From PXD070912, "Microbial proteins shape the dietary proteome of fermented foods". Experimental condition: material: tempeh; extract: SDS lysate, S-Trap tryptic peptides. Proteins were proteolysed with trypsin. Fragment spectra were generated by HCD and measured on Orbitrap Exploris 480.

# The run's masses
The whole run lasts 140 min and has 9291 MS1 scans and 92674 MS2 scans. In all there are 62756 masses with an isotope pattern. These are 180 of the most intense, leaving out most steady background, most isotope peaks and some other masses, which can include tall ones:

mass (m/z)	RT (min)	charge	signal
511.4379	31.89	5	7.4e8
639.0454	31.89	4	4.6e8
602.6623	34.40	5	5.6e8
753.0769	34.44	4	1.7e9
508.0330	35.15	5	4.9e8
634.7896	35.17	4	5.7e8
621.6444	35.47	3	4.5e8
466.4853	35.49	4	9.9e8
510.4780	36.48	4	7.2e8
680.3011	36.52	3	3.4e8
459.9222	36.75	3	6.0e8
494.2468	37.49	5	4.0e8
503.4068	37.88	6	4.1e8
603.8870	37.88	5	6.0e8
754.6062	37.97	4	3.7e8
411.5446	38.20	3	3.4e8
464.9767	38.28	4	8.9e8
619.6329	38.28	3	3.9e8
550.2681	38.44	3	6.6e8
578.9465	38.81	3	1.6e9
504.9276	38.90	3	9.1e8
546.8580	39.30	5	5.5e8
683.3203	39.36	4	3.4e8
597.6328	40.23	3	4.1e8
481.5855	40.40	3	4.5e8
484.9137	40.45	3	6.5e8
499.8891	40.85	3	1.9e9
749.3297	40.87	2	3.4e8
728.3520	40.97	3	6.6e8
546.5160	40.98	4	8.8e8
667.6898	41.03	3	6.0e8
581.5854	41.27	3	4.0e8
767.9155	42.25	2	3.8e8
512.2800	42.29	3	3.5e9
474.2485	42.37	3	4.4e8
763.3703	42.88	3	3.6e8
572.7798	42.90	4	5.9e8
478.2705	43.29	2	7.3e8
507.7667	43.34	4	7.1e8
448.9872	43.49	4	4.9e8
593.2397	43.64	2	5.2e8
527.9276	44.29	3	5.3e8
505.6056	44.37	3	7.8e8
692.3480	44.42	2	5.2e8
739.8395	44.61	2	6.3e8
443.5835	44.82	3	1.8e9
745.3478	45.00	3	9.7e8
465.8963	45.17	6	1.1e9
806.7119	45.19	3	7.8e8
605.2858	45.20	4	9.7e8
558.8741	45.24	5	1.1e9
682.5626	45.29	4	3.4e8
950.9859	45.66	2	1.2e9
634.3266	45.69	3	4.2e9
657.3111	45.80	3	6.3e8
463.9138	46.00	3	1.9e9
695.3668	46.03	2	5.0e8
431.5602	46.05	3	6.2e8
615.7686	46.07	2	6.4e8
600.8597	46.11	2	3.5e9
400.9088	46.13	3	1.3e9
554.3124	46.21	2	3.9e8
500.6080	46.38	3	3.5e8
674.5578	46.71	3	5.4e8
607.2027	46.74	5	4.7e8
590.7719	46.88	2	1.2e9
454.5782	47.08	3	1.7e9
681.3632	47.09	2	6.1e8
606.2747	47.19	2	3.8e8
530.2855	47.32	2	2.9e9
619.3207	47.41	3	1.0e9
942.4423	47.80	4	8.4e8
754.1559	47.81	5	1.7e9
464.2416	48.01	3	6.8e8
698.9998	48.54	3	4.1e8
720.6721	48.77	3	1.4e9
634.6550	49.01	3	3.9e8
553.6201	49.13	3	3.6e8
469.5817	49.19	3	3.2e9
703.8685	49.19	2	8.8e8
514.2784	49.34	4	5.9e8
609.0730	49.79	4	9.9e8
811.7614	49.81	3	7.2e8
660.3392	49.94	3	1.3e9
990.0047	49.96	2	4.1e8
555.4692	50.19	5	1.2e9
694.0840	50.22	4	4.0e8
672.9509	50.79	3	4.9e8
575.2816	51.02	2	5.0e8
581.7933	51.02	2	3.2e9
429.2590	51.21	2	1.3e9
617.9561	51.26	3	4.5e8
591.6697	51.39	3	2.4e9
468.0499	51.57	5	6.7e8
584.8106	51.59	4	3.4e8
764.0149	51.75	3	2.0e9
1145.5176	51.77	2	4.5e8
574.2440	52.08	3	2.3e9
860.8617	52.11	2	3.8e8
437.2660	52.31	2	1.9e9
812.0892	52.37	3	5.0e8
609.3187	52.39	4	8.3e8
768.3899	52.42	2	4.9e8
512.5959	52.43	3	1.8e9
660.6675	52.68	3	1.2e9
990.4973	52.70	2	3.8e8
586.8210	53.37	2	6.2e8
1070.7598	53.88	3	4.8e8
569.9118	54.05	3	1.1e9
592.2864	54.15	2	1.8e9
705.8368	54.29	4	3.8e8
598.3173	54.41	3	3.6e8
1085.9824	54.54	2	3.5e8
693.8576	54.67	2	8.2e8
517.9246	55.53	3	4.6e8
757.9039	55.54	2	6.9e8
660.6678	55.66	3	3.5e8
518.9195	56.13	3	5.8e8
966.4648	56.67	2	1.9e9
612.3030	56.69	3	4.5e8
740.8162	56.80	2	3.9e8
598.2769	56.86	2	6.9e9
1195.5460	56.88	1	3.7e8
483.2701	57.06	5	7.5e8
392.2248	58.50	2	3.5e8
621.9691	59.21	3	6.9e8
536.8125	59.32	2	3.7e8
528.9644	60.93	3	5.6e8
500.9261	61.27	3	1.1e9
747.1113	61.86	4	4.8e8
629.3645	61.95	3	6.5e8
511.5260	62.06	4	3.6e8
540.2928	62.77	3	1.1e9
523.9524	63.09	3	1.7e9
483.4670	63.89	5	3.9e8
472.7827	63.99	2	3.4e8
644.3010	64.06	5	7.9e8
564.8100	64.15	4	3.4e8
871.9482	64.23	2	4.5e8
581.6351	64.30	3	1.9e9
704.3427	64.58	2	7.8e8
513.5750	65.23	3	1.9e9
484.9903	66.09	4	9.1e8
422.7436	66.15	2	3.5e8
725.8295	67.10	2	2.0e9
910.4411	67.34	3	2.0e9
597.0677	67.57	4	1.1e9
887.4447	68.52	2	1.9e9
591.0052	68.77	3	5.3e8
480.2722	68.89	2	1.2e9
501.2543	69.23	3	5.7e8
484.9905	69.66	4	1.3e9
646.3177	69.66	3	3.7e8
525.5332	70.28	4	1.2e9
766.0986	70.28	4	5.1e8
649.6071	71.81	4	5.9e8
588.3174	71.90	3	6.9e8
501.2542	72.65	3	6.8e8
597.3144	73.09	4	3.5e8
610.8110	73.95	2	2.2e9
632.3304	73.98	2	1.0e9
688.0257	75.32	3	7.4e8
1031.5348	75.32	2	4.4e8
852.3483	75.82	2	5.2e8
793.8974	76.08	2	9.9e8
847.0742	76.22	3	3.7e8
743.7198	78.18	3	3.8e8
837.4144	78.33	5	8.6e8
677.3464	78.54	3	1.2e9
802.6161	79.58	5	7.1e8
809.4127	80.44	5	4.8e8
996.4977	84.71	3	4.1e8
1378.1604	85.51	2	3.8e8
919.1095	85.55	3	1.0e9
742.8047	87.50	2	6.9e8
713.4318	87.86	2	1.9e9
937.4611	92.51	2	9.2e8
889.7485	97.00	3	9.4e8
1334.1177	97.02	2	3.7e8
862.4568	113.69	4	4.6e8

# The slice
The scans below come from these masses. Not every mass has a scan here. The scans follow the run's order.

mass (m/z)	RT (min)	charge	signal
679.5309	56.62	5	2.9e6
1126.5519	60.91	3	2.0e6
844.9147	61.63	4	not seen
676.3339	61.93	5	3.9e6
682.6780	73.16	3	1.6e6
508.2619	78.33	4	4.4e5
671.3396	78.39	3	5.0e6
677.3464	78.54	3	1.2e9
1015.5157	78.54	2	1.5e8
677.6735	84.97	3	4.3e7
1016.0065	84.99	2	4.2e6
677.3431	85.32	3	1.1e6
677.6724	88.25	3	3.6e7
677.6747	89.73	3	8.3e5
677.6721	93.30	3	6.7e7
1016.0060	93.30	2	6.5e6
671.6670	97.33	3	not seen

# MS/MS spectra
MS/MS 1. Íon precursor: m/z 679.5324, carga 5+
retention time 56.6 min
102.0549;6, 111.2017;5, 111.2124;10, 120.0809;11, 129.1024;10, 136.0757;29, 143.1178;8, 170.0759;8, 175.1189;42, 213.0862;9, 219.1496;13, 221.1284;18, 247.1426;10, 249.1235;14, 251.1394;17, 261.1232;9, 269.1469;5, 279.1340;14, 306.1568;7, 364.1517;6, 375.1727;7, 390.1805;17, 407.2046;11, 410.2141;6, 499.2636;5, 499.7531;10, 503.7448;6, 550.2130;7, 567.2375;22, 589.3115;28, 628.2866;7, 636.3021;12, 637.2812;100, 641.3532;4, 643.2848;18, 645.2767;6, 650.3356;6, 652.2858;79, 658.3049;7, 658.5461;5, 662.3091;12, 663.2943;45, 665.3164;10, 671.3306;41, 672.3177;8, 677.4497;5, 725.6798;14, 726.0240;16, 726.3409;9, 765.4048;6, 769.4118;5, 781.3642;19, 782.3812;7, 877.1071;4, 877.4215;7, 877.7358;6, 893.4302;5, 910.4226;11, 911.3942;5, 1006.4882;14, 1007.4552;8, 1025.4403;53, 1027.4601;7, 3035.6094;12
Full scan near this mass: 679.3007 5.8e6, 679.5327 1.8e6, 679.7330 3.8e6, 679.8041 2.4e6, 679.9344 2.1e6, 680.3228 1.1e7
Best hit: VFYLAGNPDIEYPETM(ox)QQQQQQKSHGGRK
Posterior probability: 0.90
Fragment ions: 671.3306: y17+++; 136.0757: imm Y; 725.6798: y18+++; 1006.4882: y17++; 219.1496: a2; 120.0809: imm F; 247.1426: b2; 129.1024: y1-H2O; 102.0549: imm E; 410.2141: b3; 765.4048: b7; 893.4302: y15++; 269.1469: y5-NH3++; 769.4118: y13++; 641.3532: y6

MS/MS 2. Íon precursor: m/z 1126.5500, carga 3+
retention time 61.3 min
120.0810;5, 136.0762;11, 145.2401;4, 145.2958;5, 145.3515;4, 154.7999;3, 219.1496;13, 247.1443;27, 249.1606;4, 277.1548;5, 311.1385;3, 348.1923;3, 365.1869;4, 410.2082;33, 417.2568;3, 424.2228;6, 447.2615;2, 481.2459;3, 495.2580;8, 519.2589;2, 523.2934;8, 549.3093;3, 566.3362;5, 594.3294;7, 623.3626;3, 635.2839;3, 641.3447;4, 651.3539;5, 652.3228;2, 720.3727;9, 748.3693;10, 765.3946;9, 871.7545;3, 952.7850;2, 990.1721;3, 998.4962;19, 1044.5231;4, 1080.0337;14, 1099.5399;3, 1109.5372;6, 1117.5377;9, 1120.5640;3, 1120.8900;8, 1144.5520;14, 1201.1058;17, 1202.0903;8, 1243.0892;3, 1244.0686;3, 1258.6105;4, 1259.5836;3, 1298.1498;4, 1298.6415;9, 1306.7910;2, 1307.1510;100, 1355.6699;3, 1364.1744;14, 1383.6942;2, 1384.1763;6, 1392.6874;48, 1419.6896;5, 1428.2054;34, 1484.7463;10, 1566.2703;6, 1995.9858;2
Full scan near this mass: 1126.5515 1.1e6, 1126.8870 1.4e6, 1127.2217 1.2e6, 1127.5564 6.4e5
Compared with scan 1, the neutral mass is about 16.00 Da lighter. The peaks in common include scan 1's b2, b3, b7 and y6. Shifted by that mass, divided by the ion's charge: that scan's y17++ to 998.4962.
Best hit: VFYLAGNPDIEYPETMQQQQQQKSHGGRK
Posterior probability: 0.90
Fragment ions: 1307.1510: y22++; 1392.6874: y24++; 1428.2054: y25++; 410.2082: b3; 247.1443: b2; 998.4962: y17++; 1201.1058: y20++; 1144.5520: y19++; 1364.1744: y23++; 1080.0337: y18++; 219.1496: a2; 136.0762: imm Y; 1484.7463: y26++; 748.3693: b7-NH3; 1298.6415: y22-NH3++; 765.3946: b7; 523.2934: b4; 1120.8900: p-NH3+++; 594.3294: b5; 1566.2703: y27++; 424.2228: int(FYL); 1384.1763: y24-NH3++; 1419.6896: y25-NH3++; 120.0810: imm F; 651.3539: b6; 277.1548: int(YL); 566.3362: a5; 1258.6105: y21++; 1298.1498: y22-H2O++; 641.3447: y6; 249.1606: int(YL-CO); 311.1385: int(FY); 417.2568: y4; 348.1923: int(YLA); 1355.6699: y23-NH3++; 623.3626: a6; 1120.5640: p-H2O+++; 1995.9858: y17

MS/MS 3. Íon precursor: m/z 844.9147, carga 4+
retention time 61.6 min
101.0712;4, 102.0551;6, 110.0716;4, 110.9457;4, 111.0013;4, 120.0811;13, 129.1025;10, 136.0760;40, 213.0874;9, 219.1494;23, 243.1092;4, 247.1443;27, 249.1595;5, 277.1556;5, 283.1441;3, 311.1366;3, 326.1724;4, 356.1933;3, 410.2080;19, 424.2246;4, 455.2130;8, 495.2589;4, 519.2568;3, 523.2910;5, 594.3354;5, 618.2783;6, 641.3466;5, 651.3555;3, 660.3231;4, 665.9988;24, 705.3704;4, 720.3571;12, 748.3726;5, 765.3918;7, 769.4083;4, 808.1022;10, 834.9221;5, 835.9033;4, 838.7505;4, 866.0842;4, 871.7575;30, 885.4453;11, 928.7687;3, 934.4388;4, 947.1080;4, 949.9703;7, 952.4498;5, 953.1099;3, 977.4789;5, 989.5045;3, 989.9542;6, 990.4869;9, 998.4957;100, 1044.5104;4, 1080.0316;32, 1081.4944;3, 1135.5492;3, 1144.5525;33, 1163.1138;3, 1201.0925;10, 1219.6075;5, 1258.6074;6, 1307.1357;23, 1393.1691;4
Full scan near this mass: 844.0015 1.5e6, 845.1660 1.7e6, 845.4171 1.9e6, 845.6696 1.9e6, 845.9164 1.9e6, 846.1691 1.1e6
Best hit: no reliable match

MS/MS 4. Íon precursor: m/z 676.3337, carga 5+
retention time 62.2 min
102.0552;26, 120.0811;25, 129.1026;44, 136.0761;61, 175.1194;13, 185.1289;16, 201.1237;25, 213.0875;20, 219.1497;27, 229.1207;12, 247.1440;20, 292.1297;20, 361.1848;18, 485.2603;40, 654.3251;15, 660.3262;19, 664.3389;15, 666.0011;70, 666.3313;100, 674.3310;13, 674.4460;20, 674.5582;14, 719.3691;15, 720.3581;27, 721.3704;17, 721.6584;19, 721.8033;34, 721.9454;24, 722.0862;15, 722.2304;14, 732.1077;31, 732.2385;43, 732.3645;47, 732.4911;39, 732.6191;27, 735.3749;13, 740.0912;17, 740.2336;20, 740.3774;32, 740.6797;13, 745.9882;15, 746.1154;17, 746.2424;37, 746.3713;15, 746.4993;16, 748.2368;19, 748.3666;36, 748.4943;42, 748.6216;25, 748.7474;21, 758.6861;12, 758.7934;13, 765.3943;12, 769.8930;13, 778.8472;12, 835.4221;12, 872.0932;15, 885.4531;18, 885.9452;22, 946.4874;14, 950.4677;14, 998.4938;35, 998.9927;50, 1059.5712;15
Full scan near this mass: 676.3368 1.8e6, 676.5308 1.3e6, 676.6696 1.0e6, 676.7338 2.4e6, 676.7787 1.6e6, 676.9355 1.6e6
Same neutral mass as scan 2, at another charge. The peaks in common include that scan's b2, b7 and y17++.
Best hit: VFYLAGNPDIEYPETMQQQQQQKSHGGRK
Posterior probability: 0.60
Could also be: none of these, 0.40
Fragment ions: 666.3313: y17+++ iso1; 666.0011: y17+++; 136.0761: imm Y; 998.9927: y17++ iso1; 129.1026: y1-H2O; 748.3666: b7-NH3; 998.4938: y17++; 720.3581: y18+++; 219.1497: a2; 102.0552: imm E; 120.0811: imm F; 247.1440: b2; 885.4531: y15++; 765.3943: b7

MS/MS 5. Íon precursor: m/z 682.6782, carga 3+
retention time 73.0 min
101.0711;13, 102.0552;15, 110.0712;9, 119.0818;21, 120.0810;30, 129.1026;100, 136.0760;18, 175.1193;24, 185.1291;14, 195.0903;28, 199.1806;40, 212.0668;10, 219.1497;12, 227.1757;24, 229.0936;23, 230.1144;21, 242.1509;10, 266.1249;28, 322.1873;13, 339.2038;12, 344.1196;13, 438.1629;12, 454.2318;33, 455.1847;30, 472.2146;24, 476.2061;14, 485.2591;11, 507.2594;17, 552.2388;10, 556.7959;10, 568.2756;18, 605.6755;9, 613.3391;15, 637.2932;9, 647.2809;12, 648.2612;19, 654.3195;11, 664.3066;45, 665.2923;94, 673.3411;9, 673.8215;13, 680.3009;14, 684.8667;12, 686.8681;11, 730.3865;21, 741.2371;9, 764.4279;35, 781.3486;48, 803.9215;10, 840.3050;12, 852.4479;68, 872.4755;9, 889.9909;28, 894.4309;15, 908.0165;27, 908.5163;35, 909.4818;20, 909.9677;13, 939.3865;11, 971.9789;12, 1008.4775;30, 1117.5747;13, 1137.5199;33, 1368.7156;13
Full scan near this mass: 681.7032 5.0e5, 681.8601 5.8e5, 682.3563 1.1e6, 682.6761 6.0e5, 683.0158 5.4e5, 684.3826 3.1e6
Best hit: NNNPFSFLVP(ox)PQESQRR
Posterior probability: 0.35
Could also be: NNNPFSFLVPP(ox)QESQRR, 0.30; none of these, 0.35
The peaks do not settle the modification site.
Fragment ions, taking the likeliest candidate: 852.4479: y14++; 120.0810: imm F; 175.1193: y1; 229.0936: b2; 730.3865: y12++; 507.2594: y8++; 102.0552: imm E; 613.3391: y10++; 101.0711: imm Q; 686.8681: y11++; 556.7959: y9++; 212.0668: b2-NH3; 803.9215: y13++

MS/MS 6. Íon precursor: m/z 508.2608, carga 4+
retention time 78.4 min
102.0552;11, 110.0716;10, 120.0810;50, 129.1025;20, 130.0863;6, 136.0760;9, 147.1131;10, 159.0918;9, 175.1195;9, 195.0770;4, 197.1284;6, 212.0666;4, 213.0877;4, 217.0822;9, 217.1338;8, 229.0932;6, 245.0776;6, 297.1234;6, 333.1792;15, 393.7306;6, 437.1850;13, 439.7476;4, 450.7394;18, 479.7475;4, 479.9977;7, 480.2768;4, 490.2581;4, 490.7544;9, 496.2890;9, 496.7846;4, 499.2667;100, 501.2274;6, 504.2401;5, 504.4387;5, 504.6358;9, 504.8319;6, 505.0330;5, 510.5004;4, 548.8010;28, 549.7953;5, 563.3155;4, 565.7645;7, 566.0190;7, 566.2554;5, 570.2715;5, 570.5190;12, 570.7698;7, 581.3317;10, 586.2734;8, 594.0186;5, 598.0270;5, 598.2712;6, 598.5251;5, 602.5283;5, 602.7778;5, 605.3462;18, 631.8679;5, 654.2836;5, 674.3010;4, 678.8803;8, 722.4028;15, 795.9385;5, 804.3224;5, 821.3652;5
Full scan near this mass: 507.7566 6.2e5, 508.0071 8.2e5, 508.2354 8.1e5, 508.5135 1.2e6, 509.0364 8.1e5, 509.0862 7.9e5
Best hit: NNNPFSFLVPPQESQRR
Posterior probability: 0.99
Fragment ions: 499.2667: y8++; 120.0810: imm F; 548.8010: y9++; 605.3462: y10++; 450.7394: y7++; 722.4028: y12++; 333.1792: y8+++; 102.0552: imm E; 490.7544: y8-NH3++; 175.1195: y1; 217.0822: int(ES); 678.8803: y11++; 197.1284: int(VP); 229.0932: b2; 795.9385: y13++; 804.3224: b7-NH3; 821.3652: b7; 674.3010: b6; 490.2581: y8-H2O++; 212.0666: b2-NH3; 563.3155: y14+++

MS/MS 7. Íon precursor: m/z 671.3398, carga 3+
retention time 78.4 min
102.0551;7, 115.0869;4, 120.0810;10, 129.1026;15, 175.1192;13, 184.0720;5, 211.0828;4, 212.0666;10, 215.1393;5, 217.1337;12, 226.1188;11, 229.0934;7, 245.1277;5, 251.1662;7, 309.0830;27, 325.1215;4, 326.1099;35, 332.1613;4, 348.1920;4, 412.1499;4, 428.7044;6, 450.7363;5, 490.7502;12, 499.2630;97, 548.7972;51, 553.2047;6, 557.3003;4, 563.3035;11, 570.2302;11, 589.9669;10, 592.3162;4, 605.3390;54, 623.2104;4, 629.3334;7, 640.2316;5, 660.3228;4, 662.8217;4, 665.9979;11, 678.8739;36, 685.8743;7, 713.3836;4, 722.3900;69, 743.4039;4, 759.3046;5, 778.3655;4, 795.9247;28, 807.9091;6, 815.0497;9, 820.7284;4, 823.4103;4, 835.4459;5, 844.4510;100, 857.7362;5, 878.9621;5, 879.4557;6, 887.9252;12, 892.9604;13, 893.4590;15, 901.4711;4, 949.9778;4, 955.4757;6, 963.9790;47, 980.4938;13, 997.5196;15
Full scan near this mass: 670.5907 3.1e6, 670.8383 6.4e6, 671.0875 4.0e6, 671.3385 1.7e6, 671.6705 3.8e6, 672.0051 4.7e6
Best hit: none found

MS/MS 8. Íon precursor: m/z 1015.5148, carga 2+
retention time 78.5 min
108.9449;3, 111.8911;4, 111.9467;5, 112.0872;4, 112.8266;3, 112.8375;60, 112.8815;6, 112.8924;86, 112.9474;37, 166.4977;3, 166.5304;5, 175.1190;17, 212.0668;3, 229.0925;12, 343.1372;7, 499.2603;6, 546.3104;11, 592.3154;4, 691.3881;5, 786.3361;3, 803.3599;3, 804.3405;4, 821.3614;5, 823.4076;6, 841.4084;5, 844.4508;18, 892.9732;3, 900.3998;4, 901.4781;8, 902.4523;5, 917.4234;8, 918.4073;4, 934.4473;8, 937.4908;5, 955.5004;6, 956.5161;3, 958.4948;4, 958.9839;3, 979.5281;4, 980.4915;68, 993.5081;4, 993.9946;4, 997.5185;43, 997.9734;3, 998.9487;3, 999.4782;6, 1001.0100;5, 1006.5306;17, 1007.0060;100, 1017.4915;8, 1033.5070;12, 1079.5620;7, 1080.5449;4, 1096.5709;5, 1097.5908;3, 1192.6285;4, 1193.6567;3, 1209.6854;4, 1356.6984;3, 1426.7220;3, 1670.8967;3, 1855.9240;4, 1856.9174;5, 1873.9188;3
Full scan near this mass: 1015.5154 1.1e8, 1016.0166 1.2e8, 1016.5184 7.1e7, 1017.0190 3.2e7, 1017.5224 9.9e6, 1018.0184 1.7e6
Same neutral mass as scan 6, in a different charge state and at about the same time. Recurring here: that scan's b2, b7, y1 and y8++.
Best hit: NNNPFSFLVPPQESQRR
Posterior probability: 0.99
Fragment ions: 1007.0060: p-NH3++; 980.4915: y8-NH3; 997.5185: y8; 844.4508: y14++; 175.1190: y1; 1033.5070: b9; 229.0925: b2; 546.3104: y4; 901.4781: y15++; 934.4473: b8; 917.4234: b8-NH3; 343.1372: b3; 1079.5620: y9-NH3; 499.2603: y8++; 1096.5709: y9; 821.3614: b7; 1856.9174: b16 iso1; 1192.6285: y10-NH3; 592.3154: int(PFSFL); 112.0872: imm R-NH3; 958.4948: y16++; 804.3405: b7-NH3; 1855.9240: b16; 1209.6854: y10; 892.9732: y15-NH3++; 1426.7220: y12-NH3; 803.3599: b7-H2O; 1670.8967: y14-NH3; 212.0668: b2-NH3

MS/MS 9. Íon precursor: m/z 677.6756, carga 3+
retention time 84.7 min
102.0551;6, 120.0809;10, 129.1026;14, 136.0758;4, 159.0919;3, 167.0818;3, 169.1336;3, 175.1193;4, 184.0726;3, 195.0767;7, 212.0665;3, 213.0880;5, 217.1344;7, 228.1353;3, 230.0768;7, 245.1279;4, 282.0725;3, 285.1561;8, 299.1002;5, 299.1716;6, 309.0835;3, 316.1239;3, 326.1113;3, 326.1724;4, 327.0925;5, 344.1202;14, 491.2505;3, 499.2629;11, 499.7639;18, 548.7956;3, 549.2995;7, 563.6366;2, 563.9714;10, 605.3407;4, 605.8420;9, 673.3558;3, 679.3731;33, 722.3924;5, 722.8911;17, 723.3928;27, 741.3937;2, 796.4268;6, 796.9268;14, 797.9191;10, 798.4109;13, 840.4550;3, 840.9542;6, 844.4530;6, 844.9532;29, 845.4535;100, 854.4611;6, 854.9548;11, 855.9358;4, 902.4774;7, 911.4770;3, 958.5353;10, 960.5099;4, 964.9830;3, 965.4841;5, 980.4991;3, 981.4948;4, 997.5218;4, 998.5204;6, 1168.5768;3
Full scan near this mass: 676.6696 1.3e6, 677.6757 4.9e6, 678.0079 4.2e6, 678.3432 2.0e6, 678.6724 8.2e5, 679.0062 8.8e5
Best hit: NNNPFSFLVPPQESQ(deam)RR
Posterior probability: 0.50
Could also be: NNNPFSFLVPPQ(deam)ESQRR, 0.45
The peaks do not settle the modification site.
Fragment ions, taking the likeliest candidate: 679.3731: y11++; 844.9532: y14++; 723.3928: y12++ iso1; 499.7639: y8++; 722.8911: y12++; 120.0809: imm F; 605.8420: y10++; 549.2995: y9++; 796.4268: y13++; 102.0551: imm E; 998.5204: y8; 175.1193: y1; 981.4948: y8-NH3; 212.0665: b2-NH3; 491.2505: y8-NH3++; 980.4991: y8-H2O; 326.1113: b3-NH3; 563.6366: y14+++

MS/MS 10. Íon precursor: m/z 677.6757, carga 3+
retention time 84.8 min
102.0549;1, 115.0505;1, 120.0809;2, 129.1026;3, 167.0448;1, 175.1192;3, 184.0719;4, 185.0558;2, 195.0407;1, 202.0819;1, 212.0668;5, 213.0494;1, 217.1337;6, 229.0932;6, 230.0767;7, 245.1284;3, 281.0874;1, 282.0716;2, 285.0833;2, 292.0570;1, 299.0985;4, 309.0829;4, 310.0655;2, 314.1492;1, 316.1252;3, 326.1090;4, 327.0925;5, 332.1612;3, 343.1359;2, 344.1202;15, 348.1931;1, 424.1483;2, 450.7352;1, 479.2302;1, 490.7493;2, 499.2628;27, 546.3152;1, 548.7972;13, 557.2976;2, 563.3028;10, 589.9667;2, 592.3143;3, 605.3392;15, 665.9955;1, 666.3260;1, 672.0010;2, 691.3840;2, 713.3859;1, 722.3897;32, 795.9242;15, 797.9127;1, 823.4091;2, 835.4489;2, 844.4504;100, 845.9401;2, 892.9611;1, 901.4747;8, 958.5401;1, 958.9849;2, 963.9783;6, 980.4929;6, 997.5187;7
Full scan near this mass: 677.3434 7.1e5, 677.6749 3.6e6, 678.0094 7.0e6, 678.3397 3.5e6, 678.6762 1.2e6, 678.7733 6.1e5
Against scan 8, the neutral mass is about 0.99 Da heavier. The peaks in common include that scan's y1, y4, y8, y8++, y14++ and y15++. Moved by the same mass, divided by the ion's charge: scan 8's b2 to 230.0767, b3 to 344.1202, y16++ to 958.9849.
Best hit: NN(deam)NPFSFLVPPQESQRR
Posterior probability: 0.85
Could also be: N(deam)NNPFSFLVPPQESQRR, 0.10; NNN(deam)PFSFLVPPQESQRR, 0.05
The peaks do not settle the modification site.
Fragment ions, taking the likeliest candidate: 844.4504: y14++; 722.3897: y12++; 499.2628: y8++; 795.9242: y13++; 605.3392: y10++; 344.1202: b3; 548.7972: y9++; 563.3028: y14+++; 901.4747: y15++; 230.0767: b2; 997.5187: y8; 980.4929: y8-NH3; 217.1337: int(PF-CO); 327.0925: b3-NH3; 212.0668: b2-H2O; 326.1090: b3-H2O; 316.1252: a3; 245.1284: int(PF); 175.1192: y1; 592.3143: int(PFSFL); 332.1612: int(PFS); 691.3840: int(PFSFLV); 120.0809: imm F; 490.7493: y8-NH3++; 835.4489: y14-H2O++; 958.9849: y16++; 672.0010: p-NH3+++; 424.1483: b4-NH3; 450.7352: y7++; 348.1931: int(SFL); 213.0494: b2-NH3; 479.2302: int(PFSF); 546.3152: y4; 202.0819: a2; 892.9611: y15-NH3++; 102.0549: imm E; 713.3859: y12-H2O++; 314.1492: int(PFS-H2O)

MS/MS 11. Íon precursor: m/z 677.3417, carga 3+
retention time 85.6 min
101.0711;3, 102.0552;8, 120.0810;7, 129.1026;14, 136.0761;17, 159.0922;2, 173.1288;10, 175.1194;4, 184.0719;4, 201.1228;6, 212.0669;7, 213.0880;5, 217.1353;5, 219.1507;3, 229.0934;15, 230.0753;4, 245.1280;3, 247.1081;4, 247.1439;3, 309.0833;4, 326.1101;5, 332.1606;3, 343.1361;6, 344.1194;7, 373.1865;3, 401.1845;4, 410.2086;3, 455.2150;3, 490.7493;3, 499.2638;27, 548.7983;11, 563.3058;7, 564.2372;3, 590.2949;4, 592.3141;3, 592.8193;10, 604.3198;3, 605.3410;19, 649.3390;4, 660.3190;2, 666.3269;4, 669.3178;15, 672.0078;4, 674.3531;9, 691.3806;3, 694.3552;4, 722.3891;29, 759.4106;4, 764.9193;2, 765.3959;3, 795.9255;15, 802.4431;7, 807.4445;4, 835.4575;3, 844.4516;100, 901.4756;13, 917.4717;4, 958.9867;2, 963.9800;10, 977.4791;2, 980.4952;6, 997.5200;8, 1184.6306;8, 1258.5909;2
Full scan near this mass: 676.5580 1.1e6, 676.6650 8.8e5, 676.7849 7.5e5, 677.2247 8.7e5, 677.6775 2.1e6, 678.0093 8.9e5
The same neutral mass as scan 6, at another charge, but 7 min later. The peaks in common include that scan's b2, y1, y8++, y9++, y10++, y12++, y13++ and y14+++.
Best hit: NNNPFSFLVPPQESQRR
Posterior probability: 0.99
Fragment ions: 844.4516: y14++; 722.3891: y12++; 499.2638: y8++; 605.3410: y10++; 795.9255: y13++; 229.0934: b2; 901.4756: y15++; 548.7983: y9++; 102.0552: imm E; 997.5200: y8; 563.3058: y14+++; 120.0810: imm F; 212.0669: b2-NH3; 343.1361: b3; 980.4952: y8-NH3; 217.1353: int(PF-CO); 326.1101: b3-NH3; 175.1194: y1; 101.0711: imm Q; 592.3141: int(PFSFL); 245.1280: int(PF); 332.1606: int(PFS); 691.3806: int(PFSFLV); 490.7493: y8-NH3++

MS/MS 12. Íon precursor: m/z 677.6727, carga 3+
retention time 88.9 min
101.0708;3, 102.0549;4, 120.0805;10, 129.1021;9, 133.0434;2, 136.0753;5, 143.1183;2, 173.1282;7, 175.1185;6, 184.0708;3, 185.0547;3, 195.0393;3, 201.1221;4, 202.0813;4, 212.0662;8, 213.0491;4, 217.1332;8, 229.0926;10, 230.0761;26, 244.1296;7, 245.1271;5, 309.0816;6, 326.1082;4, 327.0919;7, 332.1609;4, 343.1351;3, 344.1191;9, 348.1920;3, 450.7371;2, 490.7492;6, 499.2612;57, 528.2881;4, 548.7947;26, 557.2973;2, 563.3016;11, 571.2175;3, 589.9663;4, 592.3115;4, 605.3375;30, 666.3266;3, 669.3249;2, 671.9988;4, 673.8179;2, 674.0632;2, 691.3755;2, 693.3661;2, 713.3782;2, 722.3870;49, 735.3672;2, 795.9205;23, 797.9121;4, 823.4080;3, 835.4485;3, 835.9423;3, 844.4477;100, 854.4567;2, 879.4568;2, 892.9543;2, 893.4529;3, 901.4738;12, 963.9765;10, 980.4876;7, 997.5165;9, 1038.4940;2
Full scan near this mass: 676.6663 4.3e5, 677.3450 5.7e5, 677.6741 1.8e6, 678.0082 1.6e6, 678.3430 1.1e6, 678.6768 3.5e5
The same precursor as scan 10, but 4 min later. A modification may sit on another residue here, which would move the fragments between the two sites. Shared peaks include that scan's y8++, y9++, y10++, y12++, y13++, y14++, y14+++ and y15++.
Best hit: N(deam)NNPFSFLVPPQESQRR
Posterior probability: 0.55
Could also be: NN(deam)NPFSFLVPPQESQRR, 0.45
The peaks do not settle the modification site.
Fragment ions, taking the likeliest candidate: 844.4477: y14++; 499.2612: y8++; 722.3870: y12++; 605.3375: y10++; 230.0761: b2; 548.7947: y9++; 795.9205: y13++; 901.4738: y15++; 563.3016: y14+++; 229.0926: int(NN); 120.0805: imm F; 997.5165: y8; 344.1191: b3; 217.1332: int(PF-CO); 212.0662: b2-H2O; 980.4876: y8-NH3; 327.0919: b3-NH3; 490.7492: y8-NH3++; 175.1185: y1; 245.1271: int(PF); 671.9988: p-NH3+++; 102.0549: imm E; 326.1082: b3-H2O; 213.0491: b2-NH3; 592.3115: int(PFSFL); 202.0813: a2; 332.1609: int(PFS); 893.4529: y15-NH3++ iso1; 571.2175: b5-NH3; 835.9423: y14-NH3++; 835.4485: y14-H2O++; 348.1920: int(SFL); 101.0708: imm Q; 691.3755: int(PFSFLV); 892.9543: y15-NH3++; 450.7371: y7++; 713.3782: y12-H2O++

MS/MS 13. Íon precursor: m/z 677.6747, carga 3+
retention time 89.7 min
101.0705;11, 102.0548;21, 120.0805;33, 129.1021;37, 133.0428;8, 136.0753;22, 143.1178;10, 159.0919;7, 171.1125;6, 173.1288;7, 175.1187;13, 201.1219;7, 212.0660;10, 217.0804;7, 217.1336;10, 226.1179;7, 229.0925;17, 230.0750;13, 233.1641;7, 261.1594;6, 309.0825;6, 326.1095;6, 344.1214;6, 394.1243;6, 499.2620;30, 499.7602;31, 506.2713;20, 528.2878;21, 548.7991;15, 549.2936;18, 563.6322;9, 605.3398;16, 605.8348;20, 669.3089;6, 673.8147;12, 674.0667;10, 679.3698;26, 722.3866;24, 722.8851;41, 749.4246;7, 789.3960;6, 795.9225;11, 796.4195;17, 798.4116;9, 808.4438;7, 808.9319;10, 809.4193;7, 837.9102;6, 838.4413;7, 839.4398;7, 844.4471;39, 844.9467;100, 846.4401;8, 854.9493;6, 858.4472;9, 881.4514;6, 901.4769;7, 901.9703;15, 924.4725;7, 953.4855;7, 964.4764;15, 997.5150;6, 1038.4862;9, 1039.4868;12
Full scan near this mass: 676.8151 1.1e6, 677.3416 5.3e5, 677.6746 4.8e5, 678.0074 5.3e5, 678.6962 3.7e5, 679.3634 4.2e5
Best hit: NNNPFSFLVPPQESQ(deam)RR
Posterior probability: 0.40
Could also be: NNNPFSFLVPPQ(deam)ESQRR, 0.40; none of these, 0.20
The peaks do not settle the modification site.
Fragment ions, taking the likeliest candidate: 844.9467: y14++; 722.8851: y12++; 120.0805: imm F; 499.7602: y8++; 679.3698: y11++; 102.0548: imm E; 605.8348: y10++; 549.2936: y9++; 796.4195: y13++; 229.0925: b2; 901.9703: y15++; 175.1187: y1; 101.0705: imm Q; 212.0660: b2-NH3; 563.6322: y14+++; 326.1095: b3-NH3

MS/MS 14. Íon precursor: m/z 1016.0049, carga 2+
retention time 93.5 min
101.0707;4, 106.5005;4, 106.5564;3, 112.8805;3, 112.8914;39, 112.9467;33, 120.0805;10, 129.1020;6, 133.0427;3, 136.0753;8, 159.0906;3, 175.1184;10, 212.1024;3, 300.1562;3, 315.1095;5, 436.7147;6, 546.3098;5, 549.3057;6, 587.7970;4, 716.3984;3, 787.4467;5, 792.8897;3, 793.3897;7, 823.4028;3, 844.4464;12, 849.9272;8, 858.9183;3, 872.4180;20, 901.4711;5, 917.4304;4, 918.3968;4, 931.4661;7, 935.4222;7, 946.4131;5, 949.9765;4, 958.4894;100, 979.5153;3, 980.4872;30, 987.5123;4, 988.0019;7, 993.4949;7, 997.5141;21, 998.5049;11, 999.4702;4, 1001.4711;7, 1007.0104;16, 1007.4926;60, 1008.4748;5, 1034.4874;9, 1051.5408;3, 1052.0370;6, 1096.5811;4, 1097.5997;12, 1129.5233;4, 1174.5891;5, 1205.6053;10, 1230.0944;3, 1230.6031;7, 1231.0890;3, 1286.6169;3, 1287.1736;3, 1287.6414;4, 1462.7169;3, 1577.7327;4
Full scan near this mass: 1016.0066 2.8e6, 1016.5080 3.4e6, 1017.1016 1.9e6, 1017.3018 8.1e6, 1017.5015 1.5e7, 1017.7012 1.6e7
The same neutral mass as scan 10, at another charge, but 9 min later. A modification may sit on another residue here, which would move the fragments between the two sites. Recurring here: that scan's y1, y4, y8, y14++ and y15++.
Best hit: N(deam)NNPFSFLVPPQESQRR
Posterior probability: 0.85
Could also be: none of these, 0.15
Fragment ions: 958.4894: y16++; 1007.4926: p-NH3++; 980.4872: y8-NH3; 997.5141: y8; 844.4464: y14++; 175.1184: y1; 120.0805: imm F; 1034.4874: b9; 935.4222: b8; 546.3098: y4; 901.4711: y15++; 101.0707: imm Q; 918.3968: b8-NH3; 949.9765: y16-NH3++; 1096.5811: y9; 212.1024: int(NP)

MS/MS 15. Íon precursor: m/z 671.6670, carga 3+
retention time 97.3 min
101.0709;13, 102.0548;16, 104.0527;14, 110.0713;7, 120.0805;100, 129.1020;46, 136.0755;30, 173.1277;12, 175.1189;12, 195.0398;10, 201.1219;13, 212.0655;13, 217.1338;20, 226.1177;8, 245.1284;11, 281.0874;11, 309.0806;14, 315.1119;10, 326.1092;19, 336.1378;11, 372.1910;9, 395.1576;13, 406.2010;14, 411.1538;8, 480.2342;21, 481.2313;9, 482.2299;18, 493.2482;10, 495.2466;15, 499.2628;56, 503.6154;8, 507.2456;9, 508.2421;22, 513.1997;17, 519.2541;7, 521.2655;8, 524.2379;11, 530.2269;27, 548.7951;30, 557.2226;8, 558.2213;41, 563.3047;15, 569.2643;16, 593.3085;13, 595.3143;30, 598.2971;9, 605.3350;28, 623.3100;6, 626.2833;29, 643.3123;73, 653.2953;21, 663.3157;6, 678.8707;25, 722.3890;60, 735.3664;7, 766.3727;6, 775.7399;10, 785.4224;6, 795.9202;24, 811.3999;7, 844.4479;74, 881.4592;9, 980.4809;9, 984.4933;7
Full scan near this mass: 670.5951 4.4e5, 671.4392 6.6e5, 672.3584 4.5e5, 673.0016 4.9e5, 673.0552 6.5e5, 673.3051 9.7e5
Best hit: N(-nh3)NNPFSFLVPPQESQRR
Posterior probability: 0.35
Could also be: NN(-nh3)NPFSFLVPPQESQRR, 0.35; none of these, 0.30
The peaks do not settle the modification site.
Fragment ions, taking the likeliest candidate: 120.0805: imm F; 844.4479: y14++; 722.3890: y12++; 499.2628: y8++; 548.7951: y9++; 605.3350: y10++; 678.8707: y11++; 795.9202: y13++; 326.1092: b3; 102.0548: imm E; 563.3047: y14+++; 309.0806: b3-NH3; 101.0709: imm Q; 212.0655: b2; 175.1189: y1; 195.0398: b2-NH3; 980.4809: y8-NH3

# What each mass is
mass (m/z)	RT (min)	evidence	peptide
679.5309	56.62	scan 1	VFYLAGNPDIEYPETM(ox)QQQQQQKSHGGRK
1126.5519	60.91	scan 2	VFYLAGNPDIEYPETMQQQQQQKSHGGRK
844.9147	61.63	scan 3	unknown
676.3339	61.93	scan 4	VFYLAGNPDIEYPETMQQQQQQKSHGGRK (uncertain)
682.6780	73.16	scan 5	NNNPFSFLVP(ox)PQESQRR (only a guess)
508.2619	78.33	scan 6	NNNPFSFLVPPQESQRR
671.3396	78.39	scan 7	unknown
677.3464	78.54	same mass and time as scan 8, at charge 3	NNNPFSFLVPPQESQRR
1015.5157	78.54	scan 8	NNNPFSFLVPPQESQRR
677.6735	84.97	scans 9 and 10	NN(deam)NPFSFLVPPQESQRR (site uncertain)
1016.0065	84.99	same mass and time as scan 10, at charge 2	NN(deam)NPFSFLVPPQESQRR (site uncertain)
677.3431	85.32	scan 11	NNNPFSFLVPPQESQRR
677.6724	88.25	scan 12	N(deam)NNPFSFLVPPQESQRR (site uncertain)
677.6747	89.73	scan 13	NNNPFSFLVPPQESQ(deam)RR (site uncertain)
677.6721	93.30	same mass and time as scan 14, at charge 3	N(deam)NNPFSFLVPPQESQRR
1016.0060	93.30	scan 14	N(deam)NNPFSFLVPPQESQRR
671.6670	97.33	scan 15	N(-nh3)NNPFSFLVPPQESQRR (only a guess)